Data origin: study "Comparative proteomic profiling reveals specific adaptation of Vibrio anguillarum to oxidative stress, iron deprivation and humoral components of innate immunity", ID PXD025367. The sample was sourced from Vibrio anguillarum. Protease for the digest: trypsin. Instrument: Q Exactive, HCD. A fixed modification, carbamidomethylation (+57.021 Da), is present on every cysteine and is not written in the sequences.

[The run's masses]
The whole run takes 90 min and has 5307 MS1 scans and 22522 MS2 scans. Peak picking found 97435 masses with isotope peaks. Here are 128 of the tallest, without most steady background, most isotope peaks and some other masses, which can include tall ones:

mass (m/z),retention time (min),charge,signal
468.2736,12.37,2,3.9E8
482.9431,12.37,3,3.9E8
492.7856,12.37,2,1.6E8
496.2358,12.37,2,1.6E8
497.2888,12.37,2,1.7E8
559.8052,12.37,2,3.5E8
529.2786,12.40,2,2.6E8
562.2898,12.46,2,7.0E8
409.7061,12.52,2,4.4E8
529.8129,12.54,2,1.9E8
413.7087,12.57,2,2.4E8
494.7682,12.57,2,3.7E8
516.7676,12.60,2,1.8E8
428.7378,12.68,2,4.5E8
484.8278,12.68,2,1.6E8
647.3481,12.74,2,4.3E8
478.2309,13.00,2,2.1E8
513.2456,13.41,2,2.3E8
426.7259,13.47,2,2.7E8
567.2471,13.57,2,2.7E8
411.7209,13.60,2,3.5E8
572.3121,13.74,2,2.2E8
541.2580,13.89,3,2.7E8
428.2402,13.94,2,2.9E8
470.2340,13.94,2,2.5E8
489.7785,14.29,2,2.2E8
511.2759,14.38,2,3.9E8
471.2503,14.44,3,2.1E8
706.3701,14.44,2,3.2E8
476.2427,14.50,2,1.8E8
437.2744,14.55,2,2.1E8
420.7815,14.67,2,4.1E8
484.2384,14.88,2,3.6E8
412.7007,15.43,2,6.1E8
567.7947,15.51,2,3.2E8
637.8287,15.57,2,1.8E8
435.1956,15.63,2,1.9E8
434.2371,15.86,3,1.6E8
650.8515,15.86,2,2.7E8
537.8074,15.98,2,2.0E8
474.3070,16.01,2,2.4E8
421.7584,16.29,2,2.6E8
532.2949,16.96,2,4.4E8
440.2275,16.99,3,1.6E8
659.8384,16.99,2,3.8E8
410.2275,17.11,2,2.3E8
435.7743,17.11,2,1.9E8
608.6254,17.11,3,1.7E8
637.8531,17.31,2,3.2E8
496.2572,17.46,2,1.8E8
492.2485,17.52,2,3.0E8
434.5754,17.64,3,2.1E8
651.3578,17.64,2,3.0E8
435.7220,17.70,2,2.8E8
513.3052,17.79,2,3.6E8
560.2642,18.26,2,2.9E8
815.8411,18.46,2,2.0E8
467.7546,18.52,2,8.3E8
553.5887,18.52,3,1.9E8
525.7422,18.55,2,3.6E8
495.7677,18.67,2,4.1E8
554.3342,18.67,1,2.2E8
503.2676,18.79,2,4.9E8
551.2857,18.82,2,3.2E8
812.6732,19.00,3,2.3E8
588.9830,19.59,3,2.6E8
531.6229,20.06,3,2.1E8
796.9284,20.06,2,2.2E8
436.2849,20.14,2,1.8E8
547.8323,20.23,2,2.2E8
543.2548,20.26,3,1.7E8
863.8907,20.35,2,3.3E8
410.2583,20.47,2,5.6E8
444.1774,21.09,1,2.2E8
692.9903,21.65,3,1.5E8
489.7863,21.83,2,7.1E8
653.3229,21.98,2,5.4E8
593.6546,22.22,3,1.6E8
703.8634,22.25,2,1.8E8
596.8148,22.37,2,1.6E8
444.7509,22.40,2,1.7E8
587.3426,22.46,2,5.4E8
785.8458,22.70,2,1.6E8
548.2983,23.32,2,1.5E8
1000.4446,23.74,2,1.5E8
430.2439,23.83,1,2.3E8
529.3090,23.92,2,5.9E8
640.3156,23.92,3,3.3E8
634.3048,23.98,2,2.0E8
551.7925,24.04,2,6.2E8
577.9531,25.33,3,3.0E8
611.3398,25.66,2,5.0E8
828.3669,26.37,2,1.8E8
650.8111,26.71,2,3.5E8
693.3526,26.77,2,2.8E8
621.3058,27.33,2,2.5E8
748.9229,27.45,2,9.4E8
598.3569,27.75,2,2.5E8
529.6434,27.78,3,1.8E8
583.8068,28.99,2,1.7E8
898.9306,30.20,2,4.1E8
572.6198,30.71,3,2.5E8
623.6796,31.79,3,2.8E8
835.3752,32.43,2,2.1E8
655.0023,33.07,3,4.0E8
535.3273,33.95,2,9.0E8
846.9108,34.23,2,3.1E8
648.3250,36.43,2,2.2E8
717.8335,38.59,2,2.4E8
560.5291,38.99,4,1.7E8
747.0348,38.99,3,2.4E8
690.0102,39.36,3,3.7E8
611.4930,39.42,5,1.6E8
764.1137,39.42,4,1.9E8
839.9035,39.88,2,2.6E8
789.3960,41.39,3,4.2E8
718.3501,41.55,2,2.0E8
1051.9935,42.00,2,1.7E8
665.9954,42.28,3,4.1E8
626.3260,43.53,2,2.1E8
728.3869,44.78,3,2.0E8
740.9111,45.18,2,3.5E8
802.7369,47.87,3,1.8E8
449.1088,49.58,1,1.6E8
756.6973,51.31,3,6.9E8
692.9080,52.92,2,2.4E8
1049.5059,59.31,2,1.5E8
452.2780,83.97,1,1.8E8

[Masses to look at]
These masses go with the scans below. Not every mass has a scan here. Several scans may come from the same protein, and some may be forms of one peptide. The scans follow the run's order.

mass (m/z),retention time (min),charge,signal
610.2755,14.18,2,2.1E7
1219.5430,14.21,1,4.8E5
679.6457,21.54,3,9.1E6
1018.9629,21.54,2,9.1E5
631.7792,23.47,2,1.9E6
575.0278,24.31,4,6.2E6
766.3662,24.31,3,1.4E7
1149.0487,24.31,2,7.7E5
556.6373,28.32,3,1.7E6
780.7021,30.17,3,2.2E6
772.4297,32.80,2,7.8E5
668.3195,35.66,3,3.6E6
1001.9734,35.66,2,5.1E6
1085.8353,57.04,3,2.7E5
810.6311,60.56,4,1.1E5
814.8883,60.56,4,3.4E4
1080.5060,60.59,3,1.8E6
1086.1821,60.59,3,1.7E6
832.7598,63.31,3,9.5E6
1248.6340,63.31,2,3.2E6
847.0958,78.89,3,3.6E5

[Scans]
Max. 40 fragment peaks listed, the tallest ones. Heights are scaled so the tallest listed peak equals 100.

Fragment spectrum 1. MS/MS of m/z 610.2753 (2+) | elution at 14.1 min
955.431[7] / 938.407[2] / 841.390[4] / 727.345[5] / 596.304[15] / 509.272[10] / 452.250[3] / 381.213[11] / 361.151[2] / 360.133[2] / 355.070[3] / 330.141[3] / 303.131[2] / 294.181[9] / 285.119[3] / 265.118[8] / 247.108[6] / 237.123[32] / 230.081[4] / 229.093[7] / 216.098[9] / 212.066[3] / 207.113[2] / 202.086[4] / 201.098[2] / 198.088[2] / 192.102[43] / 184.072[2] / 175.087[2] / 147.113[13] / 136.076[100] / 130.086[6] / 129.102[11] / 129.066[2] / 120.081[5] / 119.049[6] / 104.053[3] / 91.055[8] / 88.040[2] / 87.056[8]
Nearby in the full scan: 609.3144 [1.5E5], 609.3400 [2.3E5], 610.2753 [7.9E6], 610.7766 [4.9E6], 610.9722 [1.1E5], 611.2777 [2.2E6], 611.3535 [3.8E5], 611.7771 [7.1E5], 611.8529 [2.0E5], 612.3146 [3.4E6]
Interpretation: YTNNMSGASFK (confidence 99%)
Source protein: Glutamine synthetase (EAY07_11775, A0AAW4AY73)
What each peak is: imm(Y) (136.08), a2 (237.12), y6 (596.30), y1 (147.11), y1-H2O (129.10), y3 (381.21), y5 (509.27), y2 (294.18), internal TN (216.10), b2 (265.12), imm(N) (87.06), internal NN (229.09), y9 (955.43), b2-H2O (247.11), y1-NH3 (130.09), imm(F) (120.08), y7 (727.35), y8 (841.39), y4 (452.25), internal TNN (330.14), imm(M) (104.05), b3-H2O (361.15), internal SGAS (303.13), internal NN-CO (201.10), internal NNM (360.13), internal TN-H2O (198.09), internal GA (129.07), y9-NH3 (938.41)

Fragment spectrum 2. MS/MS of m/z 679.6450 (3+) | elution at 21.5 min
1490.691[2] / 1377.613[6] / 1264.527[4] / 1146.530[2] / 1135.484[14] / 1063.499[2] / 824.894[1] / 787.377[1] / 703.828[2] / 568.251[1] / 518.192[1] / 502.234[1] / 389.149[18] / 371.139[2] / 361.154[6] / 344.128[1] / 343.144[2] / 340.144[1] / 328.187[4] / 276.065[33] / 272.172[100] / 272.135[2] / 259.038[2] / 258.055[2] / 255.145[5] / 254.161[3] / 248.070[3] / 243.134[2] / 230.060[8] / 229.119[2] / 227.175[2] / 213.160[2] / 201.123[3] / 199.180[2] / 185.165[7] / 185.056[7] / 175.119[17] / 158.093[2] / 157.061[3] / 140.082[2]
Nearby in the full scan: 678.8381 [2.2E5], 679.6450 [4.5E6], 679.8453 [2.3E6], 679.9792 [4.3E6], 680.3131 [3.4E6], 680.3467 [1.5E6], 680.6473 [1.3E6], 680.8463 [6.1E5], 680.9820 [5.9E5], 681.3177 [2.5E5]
Interpretation: CDILEPATMQGYDRDPR (confidence 90%)
Source protein: Glutamine synthetase (EAY07_11775, A0AAW4AY73)
What each peak is: y2 (272.17), b2 (276.07), b3 (389.15), y1 (175.12), a3 (361.15), y2-NH3 (255.15), a2 (248.07), y2-H2O (254.16), internal DI-CO (201.12), internal DR (272.14), b2-H2O (258.06), internal IL-CO (199.18), internal DI (229.12), y1-NH3 (158.09), b3-H2O (371.14), internal LE (243.13), internal IL (227.18), y12++ (703.83), b4 (502.23), y14++ (824.89)

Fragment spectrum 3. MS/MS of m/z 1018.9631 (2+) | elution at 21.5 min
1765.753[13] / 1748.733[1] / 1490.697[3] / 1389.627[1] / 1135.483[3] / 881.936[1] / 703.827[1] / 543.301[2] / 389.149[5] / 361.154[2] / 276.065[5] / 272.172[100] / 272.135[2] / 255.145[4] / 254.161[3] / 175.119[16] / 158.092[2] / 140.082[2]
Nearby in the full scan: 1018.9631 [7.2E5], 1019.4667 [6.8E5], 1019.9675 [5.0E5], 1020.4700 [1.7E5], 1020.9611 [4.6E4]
Same neutral mass as scan 2, in a different charge state and at about the same time. Recurring here: that scan's b2, b3, y1, y2 and y12++.
Interpretation: CDILEPATMQGYDRDPR (confidence 90%)
Source protein: Glutamine synthetase (EAY07_11775, A0AAW4AY73)
What each peak is: y2 (272.17), y1 (175.12), b15 (1765.75), b2 (276.07), b3 (389.15), y2-NH3 (255.15), y2-H2O (254.16), y4 (543.30), internal DR (272.14), y1-NH3 (158.09), a3 (361.15), y12-NH3 (1389.63), y12++ (703.83), b15-NH3 (1748.73)

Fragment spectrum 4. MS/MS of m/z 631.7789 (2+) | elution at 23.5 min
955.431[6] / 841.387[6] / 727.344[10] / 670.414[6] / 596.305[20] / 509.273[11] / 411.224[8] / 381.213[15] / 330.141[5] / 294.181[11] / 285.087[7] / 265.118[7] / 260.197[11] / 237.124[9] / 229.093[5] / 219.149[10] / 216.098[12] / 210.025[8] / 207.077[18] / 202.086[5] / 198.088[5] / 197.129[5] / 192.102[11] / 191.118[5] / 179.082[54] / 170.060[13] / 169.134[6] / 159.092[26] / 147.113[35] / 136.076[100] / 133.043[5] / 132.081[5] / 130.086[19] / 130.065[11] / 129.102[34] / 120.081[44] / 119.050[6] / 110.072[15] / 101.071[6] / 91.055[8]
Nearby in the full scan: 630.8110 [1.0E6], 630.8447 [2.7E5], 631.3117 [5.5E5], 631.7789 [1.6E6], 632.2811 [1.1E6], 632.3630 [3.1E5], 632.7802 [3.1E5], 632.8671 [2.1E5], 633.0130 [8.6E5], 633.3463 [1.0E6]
Relative to scan 1, this peptide measures about 43.01 Da heavier. Shared peaks include scan 1's y1, y2, y3, y5, y6, y7, y8 and y9.
Interpretation: [Carbamyl]-YTNNMSGASFK (confidence 90%)
Source protein: Glutamine synthetase (EAY07_11775, A0AAW4AY73)
What each peak is: imm(Y) (136.08), a1 (179.08), imm(F) (120.08), y1 (147.11), y1-H2O (129.10), y6 (596.31), y1-NH3 (130.09), b1 (207.08), y3 (381.21), internal TN (216.10), y2 (294.18), y5 (509.27), y7 (727.34), y8 (841.39), y9 (955.43), internal TNN (330.14), internal TN-H2O (198.09), internal NN (229.09)

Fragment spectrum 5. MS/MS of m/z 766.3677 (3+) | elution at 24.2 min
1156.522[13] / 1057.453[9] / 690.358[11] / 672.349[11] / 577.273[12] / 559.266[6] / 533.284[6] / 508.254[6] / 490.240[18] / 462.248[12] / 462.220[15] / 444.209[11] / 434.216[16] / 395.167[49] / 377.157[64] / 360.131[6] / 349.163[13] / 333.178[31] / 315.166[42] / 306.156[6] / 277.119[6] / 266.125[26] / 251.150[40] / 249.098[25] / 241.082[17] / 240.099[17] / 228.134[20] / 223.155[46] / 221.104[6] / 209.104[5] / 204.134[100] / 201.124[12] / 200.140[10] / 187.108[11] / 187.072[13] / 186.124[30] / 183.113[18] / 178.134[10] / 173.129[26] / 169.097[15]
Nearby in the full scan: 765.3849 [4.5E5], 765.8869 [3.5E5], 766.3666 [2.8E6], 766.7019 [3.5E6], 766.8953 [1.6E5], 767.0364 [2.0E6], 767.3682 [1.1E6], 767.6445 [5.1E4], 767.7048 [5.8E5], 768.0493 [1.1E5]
Interpretation: EQHISIPAHQVDADFFEEGK (confidence 90%)
Source protein: Glutamine synthetase (EAY07_11775, A0AAW4AY73)
What each peak is: y2 (204.13), b3-H2O (377.16), b3 (395.17), internal HI-CO (223.16), y3-H2O (315.17), internal HI (251.15), y3 (333.18), y2-H2O (186.12), internal QH (266.13), internal IS-CO (173.13), internal QV (228.13), internal IS-H2O (183.11), b4-H2O (490.24), b2-NH3 (241.08), b2-H2O (240.10), internal PAHQ (434.22), internal PA (169.10), y4 (462.22), y10 (1156.52), internal DA (187.07), internal IS (201.12), b5-H2O (577.27), b6-H2O (690.36), y4-H2O (444.21), y2-NH3 (187.11), internal QV-CO (200.14), y9 (1057.45), b4 (508.25), internal PAH (306.16), internal PAHQV (533.28), internal FE (277.12), internal AH (209.10)

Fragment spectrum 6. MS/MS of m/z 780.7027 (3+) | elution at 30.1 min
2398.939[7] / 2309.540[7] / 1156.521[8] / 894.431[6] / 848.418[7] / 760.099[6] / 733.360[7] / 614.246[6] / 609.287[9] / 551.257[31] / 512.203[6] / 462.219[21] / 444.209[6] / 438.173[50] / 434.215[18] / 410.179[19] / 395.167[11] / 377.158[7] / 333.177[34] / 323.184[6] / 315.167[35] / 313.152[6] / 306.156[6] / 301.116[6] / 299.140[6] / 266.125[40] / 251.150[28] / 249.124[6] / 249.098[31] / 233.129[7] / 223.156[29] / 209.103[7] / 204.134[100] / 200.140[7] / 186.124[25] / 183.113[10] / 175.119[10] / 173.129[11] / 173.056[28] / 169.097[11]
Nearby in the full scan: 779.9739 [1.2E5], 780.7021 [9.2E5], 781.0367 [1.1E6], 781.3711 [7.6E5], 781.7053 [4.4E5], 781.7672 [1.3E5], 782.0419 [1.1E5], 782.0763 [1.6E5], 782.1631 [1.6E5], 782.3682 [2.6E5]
Compared with scan 5, this peptide measures about 43.01 Da heavier. Shared peaks include scan 5's y2, y3, y4 and y10. Moved by the same mass: scan 5's b3 to 438.17, b4 to 551.26.
Interpretation: [Carbamyl]-EQHISIPAHQVDADFFEEGK (confidence 90%)
Source protein: Glutamine synthetase (EAY07_11775, A0AAW4AY73)
What each peak is: y2 (204.13), b3 (438.17), internal QH (266.13), y3-H2O (315.17), y3 (333.18), b4 (551.26), internal HI-CO (223.16), b1 (173.06), internal HI (251.15), y2-H2O (186.12), y4 (462.22), a3 (410.18), internal PAHQ (434.22), internal PA (169.10), y5 (609.29), y10 (1156.52), internal AH (209.10), b7 (848.42), b6-H2O (733.36), y4-H2O (444.21), internal PAH (306.16), b2 (301.12)

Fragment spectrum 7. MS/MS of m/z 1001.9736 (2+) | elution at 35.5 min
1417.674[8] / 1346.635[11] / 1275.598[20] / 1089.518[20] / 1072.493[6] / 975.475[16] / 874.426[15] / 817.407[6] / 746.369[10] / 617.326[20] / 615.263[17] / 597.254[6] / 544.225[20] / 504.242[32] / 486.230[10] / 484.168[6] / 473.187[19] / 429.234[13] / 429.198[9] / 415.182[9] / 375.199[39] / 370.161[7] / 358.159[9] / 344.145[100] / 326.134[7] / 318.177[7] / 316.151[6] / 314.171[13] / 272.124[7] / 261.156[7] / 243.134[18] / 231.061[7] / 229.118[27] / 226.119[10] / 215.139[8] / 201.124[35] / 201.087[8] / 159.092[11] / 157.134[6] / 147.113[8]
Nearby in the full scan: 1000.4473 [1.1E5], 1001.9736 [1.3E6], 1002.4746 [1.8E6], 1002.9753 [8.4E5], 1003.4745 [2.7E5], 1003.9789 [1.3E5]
Interpretation: IDDIEAAWNTGAEIEGGNK (confidence 99%)
Source protein: Glutamine synthetase (EAY07_11775, A0AAW4AY73)
What each peak is: b3 (344.15), y4 (375.20), a2 (201.12), y5 (504.24), b2 (229.12), y6 (617.33), y12 (1275.60), y11 (1089.52), internal DDIE (473.19), internal IE (243.13), y10 (975.48), y9 (874.43), internal IEA (314.17), imm(W) (159.09), y13 (1346.64), y7 (746.37), y5-H2O (486.23), internal DIE (358.16), internal DIEA (429.20), internal EA (201.09), y14 (1417.67), internal IE-CO (215.14), y1 (147.11), y3 (318.18), internal DD (231.06), internal EAA (272.12), b3-H2O (326.13), y2 (261.16), a3 (316.15), y8 (817.41), y11-NH3 (1072.49)

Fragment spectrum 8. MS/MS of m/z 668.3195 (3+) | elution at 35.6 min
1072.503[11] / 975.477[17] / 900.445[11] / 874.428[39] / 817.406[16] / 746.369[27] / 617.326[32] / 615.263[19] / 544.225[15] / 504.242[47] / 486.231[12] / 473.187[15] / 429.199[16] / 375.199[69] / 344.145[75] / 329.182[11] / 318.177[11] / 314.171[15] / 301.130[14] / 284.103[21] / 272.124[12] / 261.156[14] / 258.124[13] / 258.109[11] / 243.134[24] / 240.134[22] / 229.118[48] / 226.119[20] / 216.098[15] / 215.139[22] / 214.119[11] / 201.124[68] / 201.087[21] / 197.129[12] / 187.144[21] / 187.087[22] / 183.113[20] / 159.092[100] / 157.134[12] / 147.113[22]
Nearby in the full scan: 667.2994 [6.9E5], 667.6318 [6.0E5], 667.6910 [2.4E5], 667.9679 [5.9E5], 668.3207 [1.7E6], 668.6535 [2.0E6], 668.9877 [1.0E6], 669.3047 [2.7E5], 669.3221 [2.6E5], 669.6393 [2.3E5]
The same neutral mass as scan 7, at another charge and at about the same time. Shared peaks include that scan's y3, y4, y5, y6, y7, y8, y9 and y10.
Interpretation: IDDIEAAWNTGAEIEGGNK (confidence 99%)
Source protein: Glutamine synthetase (EAY07_11775, A0AAW4AY73)
What each peak is: imm(W) (159.09), b3 (344.15), y4 (375.20), a2 (201.12), b2 (229.12), y5 (504.24), y9 (874.43), y6 (617.33), y7 (746.37), internal IE (243.13), y1 (147.11), internal IE-CO (215.14), internal EA (201.09), y10 (975.48), y9-NH3++ (429.20), y8 (817.41), internal IEA (314.17), internal NT (216.10), internal DDIE (473.19), y2 (261.16), internal WN (301.13), internal AW (258.12), internal EAA (272.12), y5-H2O (486.23), y3 (318.18), internal GAE (258.11)

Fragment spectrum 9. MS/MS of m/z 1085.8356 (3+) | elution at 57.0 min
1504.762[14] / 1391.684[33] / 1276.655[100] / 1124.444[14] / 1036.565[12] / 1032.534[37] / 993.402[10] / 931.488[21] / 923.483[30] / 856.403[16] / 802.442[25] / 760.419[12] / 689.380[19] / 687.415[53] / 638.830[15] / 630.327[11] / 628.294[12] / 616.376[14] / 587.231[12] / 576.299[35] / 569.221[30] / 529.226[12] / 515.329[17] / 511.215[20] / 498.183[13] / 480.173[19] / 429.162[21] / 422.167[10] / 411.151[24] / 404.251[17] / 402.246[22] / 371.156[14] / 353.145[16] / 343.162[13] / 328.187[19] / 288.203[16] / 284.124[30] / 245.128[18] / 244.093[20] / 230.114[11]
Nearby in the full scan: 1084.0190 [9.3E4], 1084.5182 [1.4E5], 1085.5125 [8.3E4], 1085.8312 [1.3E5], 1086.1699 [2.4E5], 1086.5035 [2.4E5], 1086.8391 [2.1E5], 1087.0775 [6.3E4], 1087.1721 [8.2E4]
Interpretation: GINESDM[Oxidation]VMMPDASSAVLDPFTEDATLNIR (confidence 45%); or GINESDMVM[Oxidation]MPDASSAVLDPFTEDATLNIR (confidence 45%)
Source protein: Glutamine synthetase (EAY07_11775, A0AAW4AY73)
What each peak is, assuming the first: y11 (1276.66), y6 (687.42), y9 (1032.53), y12 (1391.68), internal PDA (284.12), y7 (802.44), y3 (402.25), y8 (931.49), internal NE (244.09), internal VLD (328.19), internal PF (245.13), y4 (515.33), y2 (288.20), y11++ (638.83), y5 (616.38), internal PDAS (371.16), y13 (1504.76), b10 (1124.44), internal PDASSA (529.23), b9 (993.40)

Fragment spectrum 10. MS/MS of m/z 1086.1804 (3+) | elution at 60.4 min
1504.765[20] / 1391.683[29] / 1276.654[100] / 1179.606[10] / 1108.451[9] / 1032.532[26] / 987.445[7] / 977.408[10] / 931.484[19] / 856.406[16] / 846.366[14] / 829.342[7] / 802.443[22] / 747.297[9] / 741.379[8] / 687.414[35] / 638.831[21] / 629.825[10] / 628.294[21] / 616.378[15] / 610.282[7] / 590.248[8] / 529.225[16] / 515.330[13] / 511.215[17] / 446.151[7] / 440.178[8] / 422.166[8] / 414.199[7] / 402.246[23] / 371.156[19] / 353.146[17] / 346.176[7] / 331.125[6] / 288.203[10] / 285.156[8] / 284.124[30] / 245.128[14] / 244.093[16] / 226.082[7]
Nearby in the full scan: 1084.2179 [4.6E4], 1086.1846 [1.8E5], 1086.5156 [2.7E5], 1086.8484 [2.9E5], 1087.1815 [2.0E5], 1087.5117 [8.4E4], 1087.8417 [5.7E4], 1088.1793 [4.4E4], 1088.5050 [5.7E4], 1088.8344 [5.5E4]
Interpretation: GINESDMVMM[Oxidation]PDASSAVLDPFTEDATLNIR with an M+1 precursor (confidence 85%)
Source protein: Glutamine synthetase (EAY07_11775, A0AAW4AY73)
What each peak is: y11 (1276.65), y6 (687.41), internal PDA (284.12), y12 (1391.68), y9 (1032.53), y3 (402.25), y7 (802.44), y11++ (638.83), y13 (1504.77), y8 (931.48), internal PDAS (371.16), internal PDASSA (529.23), internal NE (244.09), y5 (616.38), internal PF (245.13), b8 (846.37), y4 (515.33), y2 (288.20), y11-H2O++ (629.83), b9 (977.41), y10 (1179.61), b7 (747.30), b3 (285.16), internal PFTED (590.25), internal PFT (346.18), internal NESD (446.15), b4 (414.20), internal NE-H2O (226.08), b8-NH3 (829.34), internal NES (331.13)

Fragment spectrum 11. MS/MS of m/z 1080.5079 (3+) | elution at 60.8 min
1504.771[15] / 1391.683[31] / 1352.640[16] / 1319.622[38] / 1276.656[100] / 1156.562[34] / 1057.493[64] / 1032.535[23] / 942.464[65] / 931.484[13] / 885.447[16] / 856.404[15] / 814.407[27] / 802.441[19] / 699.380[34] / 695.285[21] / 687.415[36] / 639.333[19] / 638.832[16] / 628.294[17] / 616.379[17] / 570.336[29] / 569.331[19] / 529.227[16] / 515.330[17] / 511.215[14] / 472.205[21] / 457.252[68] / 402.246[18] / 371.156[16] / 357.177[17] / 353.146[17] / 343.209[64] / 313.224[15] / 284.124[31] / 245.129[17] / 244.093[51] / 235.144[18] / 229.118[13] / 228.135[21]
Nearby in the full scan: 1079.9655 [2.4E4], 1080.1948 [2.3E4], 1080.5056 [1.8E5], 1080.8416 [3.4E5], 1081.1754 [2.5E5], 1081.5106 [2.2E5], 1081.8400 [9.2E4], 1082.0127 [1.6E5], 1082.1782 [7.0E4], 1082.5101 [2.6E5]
Interpretation: GINESDMVMMPDASSAVLDPFTEDATLNIR (confidence 90%)
Source protein: Glutamine synthetase (EAY07_11775, A0AAW4AY73)
What each peak is: y11 (1276.66), y6 (687.42), internal PDA (284.12), y12 (1391.68), y9 (1032.54), y11++ 13C (639.33), y7 (802.44), y3 (402.25), y5 (616.38), internal INE (357.18), y4 (515.33), internal PDAS (371.16), internal PDASSA (529.23), y11++ (638.83), y13 (1504.77), y8 (931.48)

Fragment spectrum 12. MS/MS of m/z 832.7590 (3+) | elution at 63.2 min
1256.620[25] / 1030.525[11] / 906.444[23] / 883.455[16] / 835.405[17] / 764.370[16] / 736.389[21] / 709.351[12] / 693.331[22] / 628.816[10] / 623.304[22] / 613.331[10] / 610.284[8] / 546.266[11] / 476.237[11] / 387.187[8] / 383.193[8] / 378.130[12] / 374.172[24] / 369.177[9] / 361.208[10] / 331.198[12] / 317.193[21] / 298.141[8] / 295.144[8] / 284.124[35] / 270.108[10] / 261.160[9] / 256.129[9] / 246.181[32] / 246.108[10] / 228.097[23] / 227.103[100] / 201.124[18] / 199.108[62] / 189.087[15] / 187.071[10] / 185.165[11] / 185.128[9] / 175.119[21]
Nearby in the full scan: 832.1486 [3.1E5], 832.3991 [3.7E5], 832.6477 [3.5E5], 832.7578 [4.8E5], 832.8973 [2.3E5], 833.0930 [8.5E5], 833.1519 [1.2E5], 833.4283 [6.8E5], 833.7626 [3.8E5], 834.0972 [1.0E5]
Interpretation: STGIADTVLVGPEPEFFLFDDVK (confidence 99%)
Source protein: Glutamine synthetase (EAY07_11775, A0AAW4AY73)
What each peak is: internal GPE (284.12), y2 (246.18), y10 (1256.62), internal PEF (374.17), b3-H2O (228.10), y11++ (693.33), y5 (623.30), y6 (736.39), y7 (883.46), b2 (189.09), internal FDD (378.13), y8 (1030.53), y4 (476.24), b3 (246.11), y3 (361.21), y10++ (628.82), internal VGPE (383.19), internal ADTV (387.19)
Probably mixed in: RVEIDESLM[Oxidation]EDDKEMLEDLIAAAFNDAAR (4+), giving y1 (175.12), y3 (317.19), y5 (546.27), b5 (613.33), y7 (764.37), y8 (835.41), y9 (906.44)

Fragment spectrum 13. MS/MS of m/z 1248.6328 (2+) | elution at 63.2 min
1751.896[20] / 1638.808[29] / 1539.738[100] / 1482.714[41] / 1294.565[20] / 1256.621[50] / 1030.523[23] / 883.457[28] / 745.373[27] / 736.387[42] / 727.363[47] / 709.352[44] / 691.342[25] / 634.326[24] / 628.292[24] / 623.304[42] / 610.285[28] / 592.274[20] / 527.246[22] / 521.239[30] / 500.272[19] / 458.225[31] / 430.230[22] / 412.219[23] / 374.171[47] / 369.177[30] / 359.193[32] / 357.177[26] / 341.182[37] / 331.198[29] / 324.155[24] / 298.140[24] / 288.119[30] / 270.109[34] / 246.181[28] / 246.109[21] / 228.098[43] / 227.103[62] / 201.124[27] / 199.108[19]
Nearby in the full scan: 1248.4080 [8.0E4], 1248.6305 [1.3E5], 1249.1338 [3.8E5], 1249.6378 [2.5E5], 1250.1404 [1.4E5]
Same neutral mass as scan 12, in a different charge state and at about the same time. Recurring here: scan 12's b3, y2, y5, y6, y7, y8 and y10.
Interpretation: STGIADTVLVGPEPEFFLFDDVK (confidence 99%)
Source protein: Glutamine synthetase (EAY07_11775, A0AAW4AY73)
What each peak is: y13 (1539.74), internal PE (227.10), y10 (1256.62), b8-H2O (727.36), internal PEF (374.17), b3-H2O (228.10), y5 (623.30), y6 (736.39), y12 (1482.71), b4-H2O (341.18), internal ADT-H2O (270.11), b4 (359.19), y4-H2O (458.23), internal PEFF (521.24), internal ADT (288.12), a4 (331.20), y14 (1638.81), y2 (246.18), y7 (883.46), internal TV (201.12), b8 (745.37), internal GIAD (357.18), internal PEP (324.16), internal PEFFL (634.33), b7-H2O (628.29), y8 (1030.52), b5-H2O (412.22), b6-H2O (527.25), b5 (430.23), b3 (246.11), y15 (1751.90), internal PE-CO (199.11)

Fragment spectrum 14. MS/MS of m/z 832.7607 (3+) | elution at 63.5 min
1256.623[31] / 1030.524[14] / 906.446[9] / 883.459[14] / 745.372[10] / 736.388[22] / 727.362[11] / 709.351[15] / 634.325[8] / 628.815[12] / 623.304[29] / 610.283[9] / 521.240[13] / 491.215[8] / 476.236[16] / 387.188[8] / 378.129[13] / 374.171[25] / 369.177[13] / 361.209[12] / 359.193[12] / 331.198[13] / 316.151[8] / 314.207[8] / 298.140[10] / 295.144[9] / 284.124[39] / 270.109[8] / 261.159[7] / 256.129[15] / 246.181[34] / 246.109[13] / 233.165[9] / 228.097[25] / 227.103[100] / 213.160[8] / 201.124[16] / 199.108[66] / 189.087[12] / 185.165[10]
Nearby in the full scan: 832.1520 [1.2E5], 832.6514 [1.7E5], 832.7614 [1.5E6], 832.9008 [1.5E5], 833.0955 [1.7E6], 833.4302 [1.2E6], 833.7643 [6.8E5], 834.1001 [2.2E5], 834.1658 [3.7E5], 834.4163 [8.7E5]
Same precursor as scan 12 and at about the same time. Recurring here: scan 12's y3, y4, y5, y6, y7, y8, y10 and y10++.
Interpretation: STGIADTVLVGPEPEFFLFDDVK (confidence 99%)
Source protein: Glutamine synthetase (EAY07_11775, A0AAW4AY73)
What each peak is: internal GPE (284.12), y2 (246.18), y10 (1256.62), y5 (623.30), internal PEF (374.17), b3-H2O (228.10), y6 (736.39), y4 (476.24), y8 (1030.52), y7 (883.46), internal PEFF (521.24), b3 (246.11), a4 (331.20), internal FDD (378.13), y10++ (628.82), b2 (189.09), y3 (361.21), b4 (359.19), b8-H2O (727.36), internal DTV-H2O (298.14), b8 (745.37), internal ADTV (387.19), internal PEFFL (634.33), internal TVL (314.21), internal DTV (316.15), internal LFDD (491.22)

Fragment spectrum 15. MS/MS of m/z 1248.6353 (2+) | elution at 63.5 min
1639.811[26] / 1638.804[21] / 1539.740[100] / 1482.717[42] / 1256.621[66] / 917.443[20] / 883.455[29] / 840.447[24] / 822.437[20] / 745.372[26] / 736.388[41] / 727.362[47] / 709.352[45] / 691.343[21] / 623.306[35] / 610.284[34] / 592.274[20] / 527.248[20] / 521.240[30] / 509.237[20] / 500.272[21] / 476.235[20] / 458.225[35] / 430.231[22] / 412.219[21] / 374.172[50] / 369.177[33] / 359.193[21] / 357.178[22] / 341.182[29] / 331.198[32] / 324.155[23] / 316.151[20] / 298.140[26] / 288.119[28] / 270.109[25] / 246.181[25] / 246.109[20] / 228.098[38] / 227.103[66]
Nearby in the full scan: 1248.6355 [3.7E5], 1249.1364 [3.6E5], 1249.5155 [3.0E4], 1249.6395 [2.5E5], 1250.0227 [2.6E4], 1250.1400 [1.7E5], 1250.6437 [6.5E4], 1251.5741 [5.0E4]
The same neutral mass as scan 12, at another charge and at about the same time. Recurring here: scan 12's b3, y2, y4, y5, y6, y7 and y10.
Interpretation: STGIADTVLVGPEPEFFLFDDVK (confidence 99%)
Source protein: Glutamine synthetase (EAY07_11775, A0AAW4AY73)
What each peak is: y13 (1539.74), internal PE (227.10), y10 (1256.62), internal PEF (374.17), b8-H2O (727.36), y12 (1482.72), y6 (736.39), b3-H2O (228.10), y5 (623.31), y4-H2O (458.23), a4 (331.20), internal PEFF (521.24), y7 (883.46), b4-H2O (341.18), internal ADT (288.12), y14 13C (1639.81), b8 (745.37), internal DTV-H2O (298.14), internal ADT-H2O (270.11), y2 (246.18), b9-H2O (840.45), internal PEP (324.16), internal GIAD (357.18), b5 (430.23), b4 (359.19), b5-H2O (412.22), y14 (1638.80), b3 (246.11), y4 (476.24), internal DTV (316.15), b6-H2O (527.25)

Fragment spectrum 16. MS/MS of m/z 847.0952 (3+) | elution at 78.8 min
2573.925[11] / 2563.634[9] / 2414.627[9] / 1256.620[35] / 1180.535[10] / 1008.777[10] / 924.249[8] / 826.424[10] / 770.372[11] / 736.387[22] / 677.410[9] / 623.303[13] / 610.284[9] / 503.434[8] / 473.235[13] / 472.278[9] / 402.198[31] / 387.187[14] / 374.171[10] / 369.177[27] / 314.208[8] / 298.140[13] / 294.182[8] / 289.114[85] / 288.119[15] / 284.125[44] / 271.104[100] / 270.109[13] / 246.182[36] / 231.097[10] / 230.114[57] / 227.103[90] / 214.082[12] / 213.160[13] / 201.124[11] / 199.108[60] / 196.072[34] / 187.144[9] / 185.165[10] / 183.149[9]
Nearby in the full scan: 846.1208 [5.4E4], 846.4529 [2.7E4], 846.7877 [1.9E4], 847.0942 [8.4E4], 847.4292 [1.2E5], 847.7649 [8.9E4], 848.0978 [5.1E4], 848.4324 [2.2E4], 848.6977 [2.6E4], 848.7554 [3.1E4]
Interpretation: [Carbamyl]-STGIADTVLVGPEPEFFLFDDVK (confidence 40%)
Source protein: Glutamine synthetase (EAY07_11775, A0AAW4AY73), if the peptide is right
What each peak is: b3-H2O (271.10), b3 (289.11), internal GPE (284.13), y2 (246.18), y10 (1256.62), b4 (402.20), y6 (736.39), internal ADT (288.12), internal ADTV (387.19), internal ADT-H2O (270.11), y5 (623.30), b5 (473.24), b2-H2O (214.08), y13++ (770.37), internal PEF (374.17), internal TVL (314.21)

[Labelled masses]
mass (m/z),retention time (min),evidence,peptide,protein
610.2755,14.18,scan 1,YTNNMSGASFK,Glutamine synthetase (A0AAW4AY73)
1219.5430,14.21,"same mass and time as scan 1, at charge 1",YTNNMSGASFK,Glutamine synthetase (A0AAW4AY73)
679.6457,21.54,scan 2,CDILEPATMQGYDRDPR,Glutamine synthetase (A0AAW4AY73)
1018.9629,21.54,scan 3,CDILEPATMQGYDRDPR,Glutamine synthetase (A0AAW4AY73)
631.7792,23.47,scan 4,[Carbamyl]-YTNNMSGASFK,Glutamine synthetase (A0AAW4AY73)
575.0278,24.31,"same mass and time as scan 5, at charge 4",EQHISIPAHQVDADFFEEGK,Glutamine synthetase (A0AAW4AY73)
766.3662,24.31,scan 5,EQHISIPAHQVDADFFEEGK,Glutamine synthetase (A0AAW4AY73)
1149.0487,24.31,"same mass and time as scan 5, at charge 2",EQHISIPAHQVDADFFEEGK,Glutamine synthetase (A0AAW4AY73)
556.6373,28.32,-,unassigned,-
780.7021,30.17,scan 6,[Carbamyl]-EQHISIPAHQVDADFFEEGK,Glutamine synthetase (A0AAW4AY73)
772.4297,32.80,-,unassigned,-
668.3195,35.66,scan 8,IDDIEAAWNTGAEIEGGNK,Glutamine synthetase (A0AAW4AY73)
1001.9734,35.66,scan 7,IDDIEAAWNTGAEIEGGNK,Glutamine synthetase (A0AAW4AY73)
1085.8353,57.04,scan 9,GINESDM[Oxidation]VMMPDASSAVLDPFTEDATLNIR (site uncertain),Glutamine synthetase (A0AAW4AY73)
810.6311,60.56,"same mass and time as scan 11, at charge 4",GINESDMVMMPDASSAVLDPFTEDATLNIR,Glutamine synthetase (A0AAW4AY73)
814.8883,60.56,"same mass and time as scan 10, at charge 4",GINESDMVMM[Oxidation]PDASSAVLDPFTEDATLNIR with an M+1 precursor,Glutamine synthetase (A0AAW4AY73)
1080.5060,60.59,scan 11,GINESDMVMMPDASSAVLDPFTEDATLNIR,Glutamine synthetase (A0AAW4AY73)
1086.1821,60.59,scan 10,GINESDMVMM[Oxidation]PDASSAVLDPFTEDATLNIR with an M+1 precursor,Glutamine synthetase (A0AAW4AY73)
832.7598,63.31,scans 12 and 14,STGIADTVLVGPEPEFFLFDDVK,Glutamine synthetase (A0AAW4AY73)
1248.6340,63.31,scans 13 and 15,STGIADTVLVGPEPEFFLFDDVK,Glutamine synthetase (A0AAW4AY73)
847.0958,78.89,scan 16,[Carbamyl]-STGIADTVLVGPEPEFFLFDDVK (only a guess),"Glutamine synthetase (A0AAW4AY73), if the peptide is right"

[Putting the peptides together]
- Scans 1, 2, 3, 4, 5, 6, 7, 8, 9, 10, 11, 12, 13, 14 and 15: 6 peptides of Glutamine synthetase (EAY07_11775, A0AAW4AY73). These scans cover residues 29-48, 60-106 and 118-170 of its 469 residues. Scan 16 may belong here too.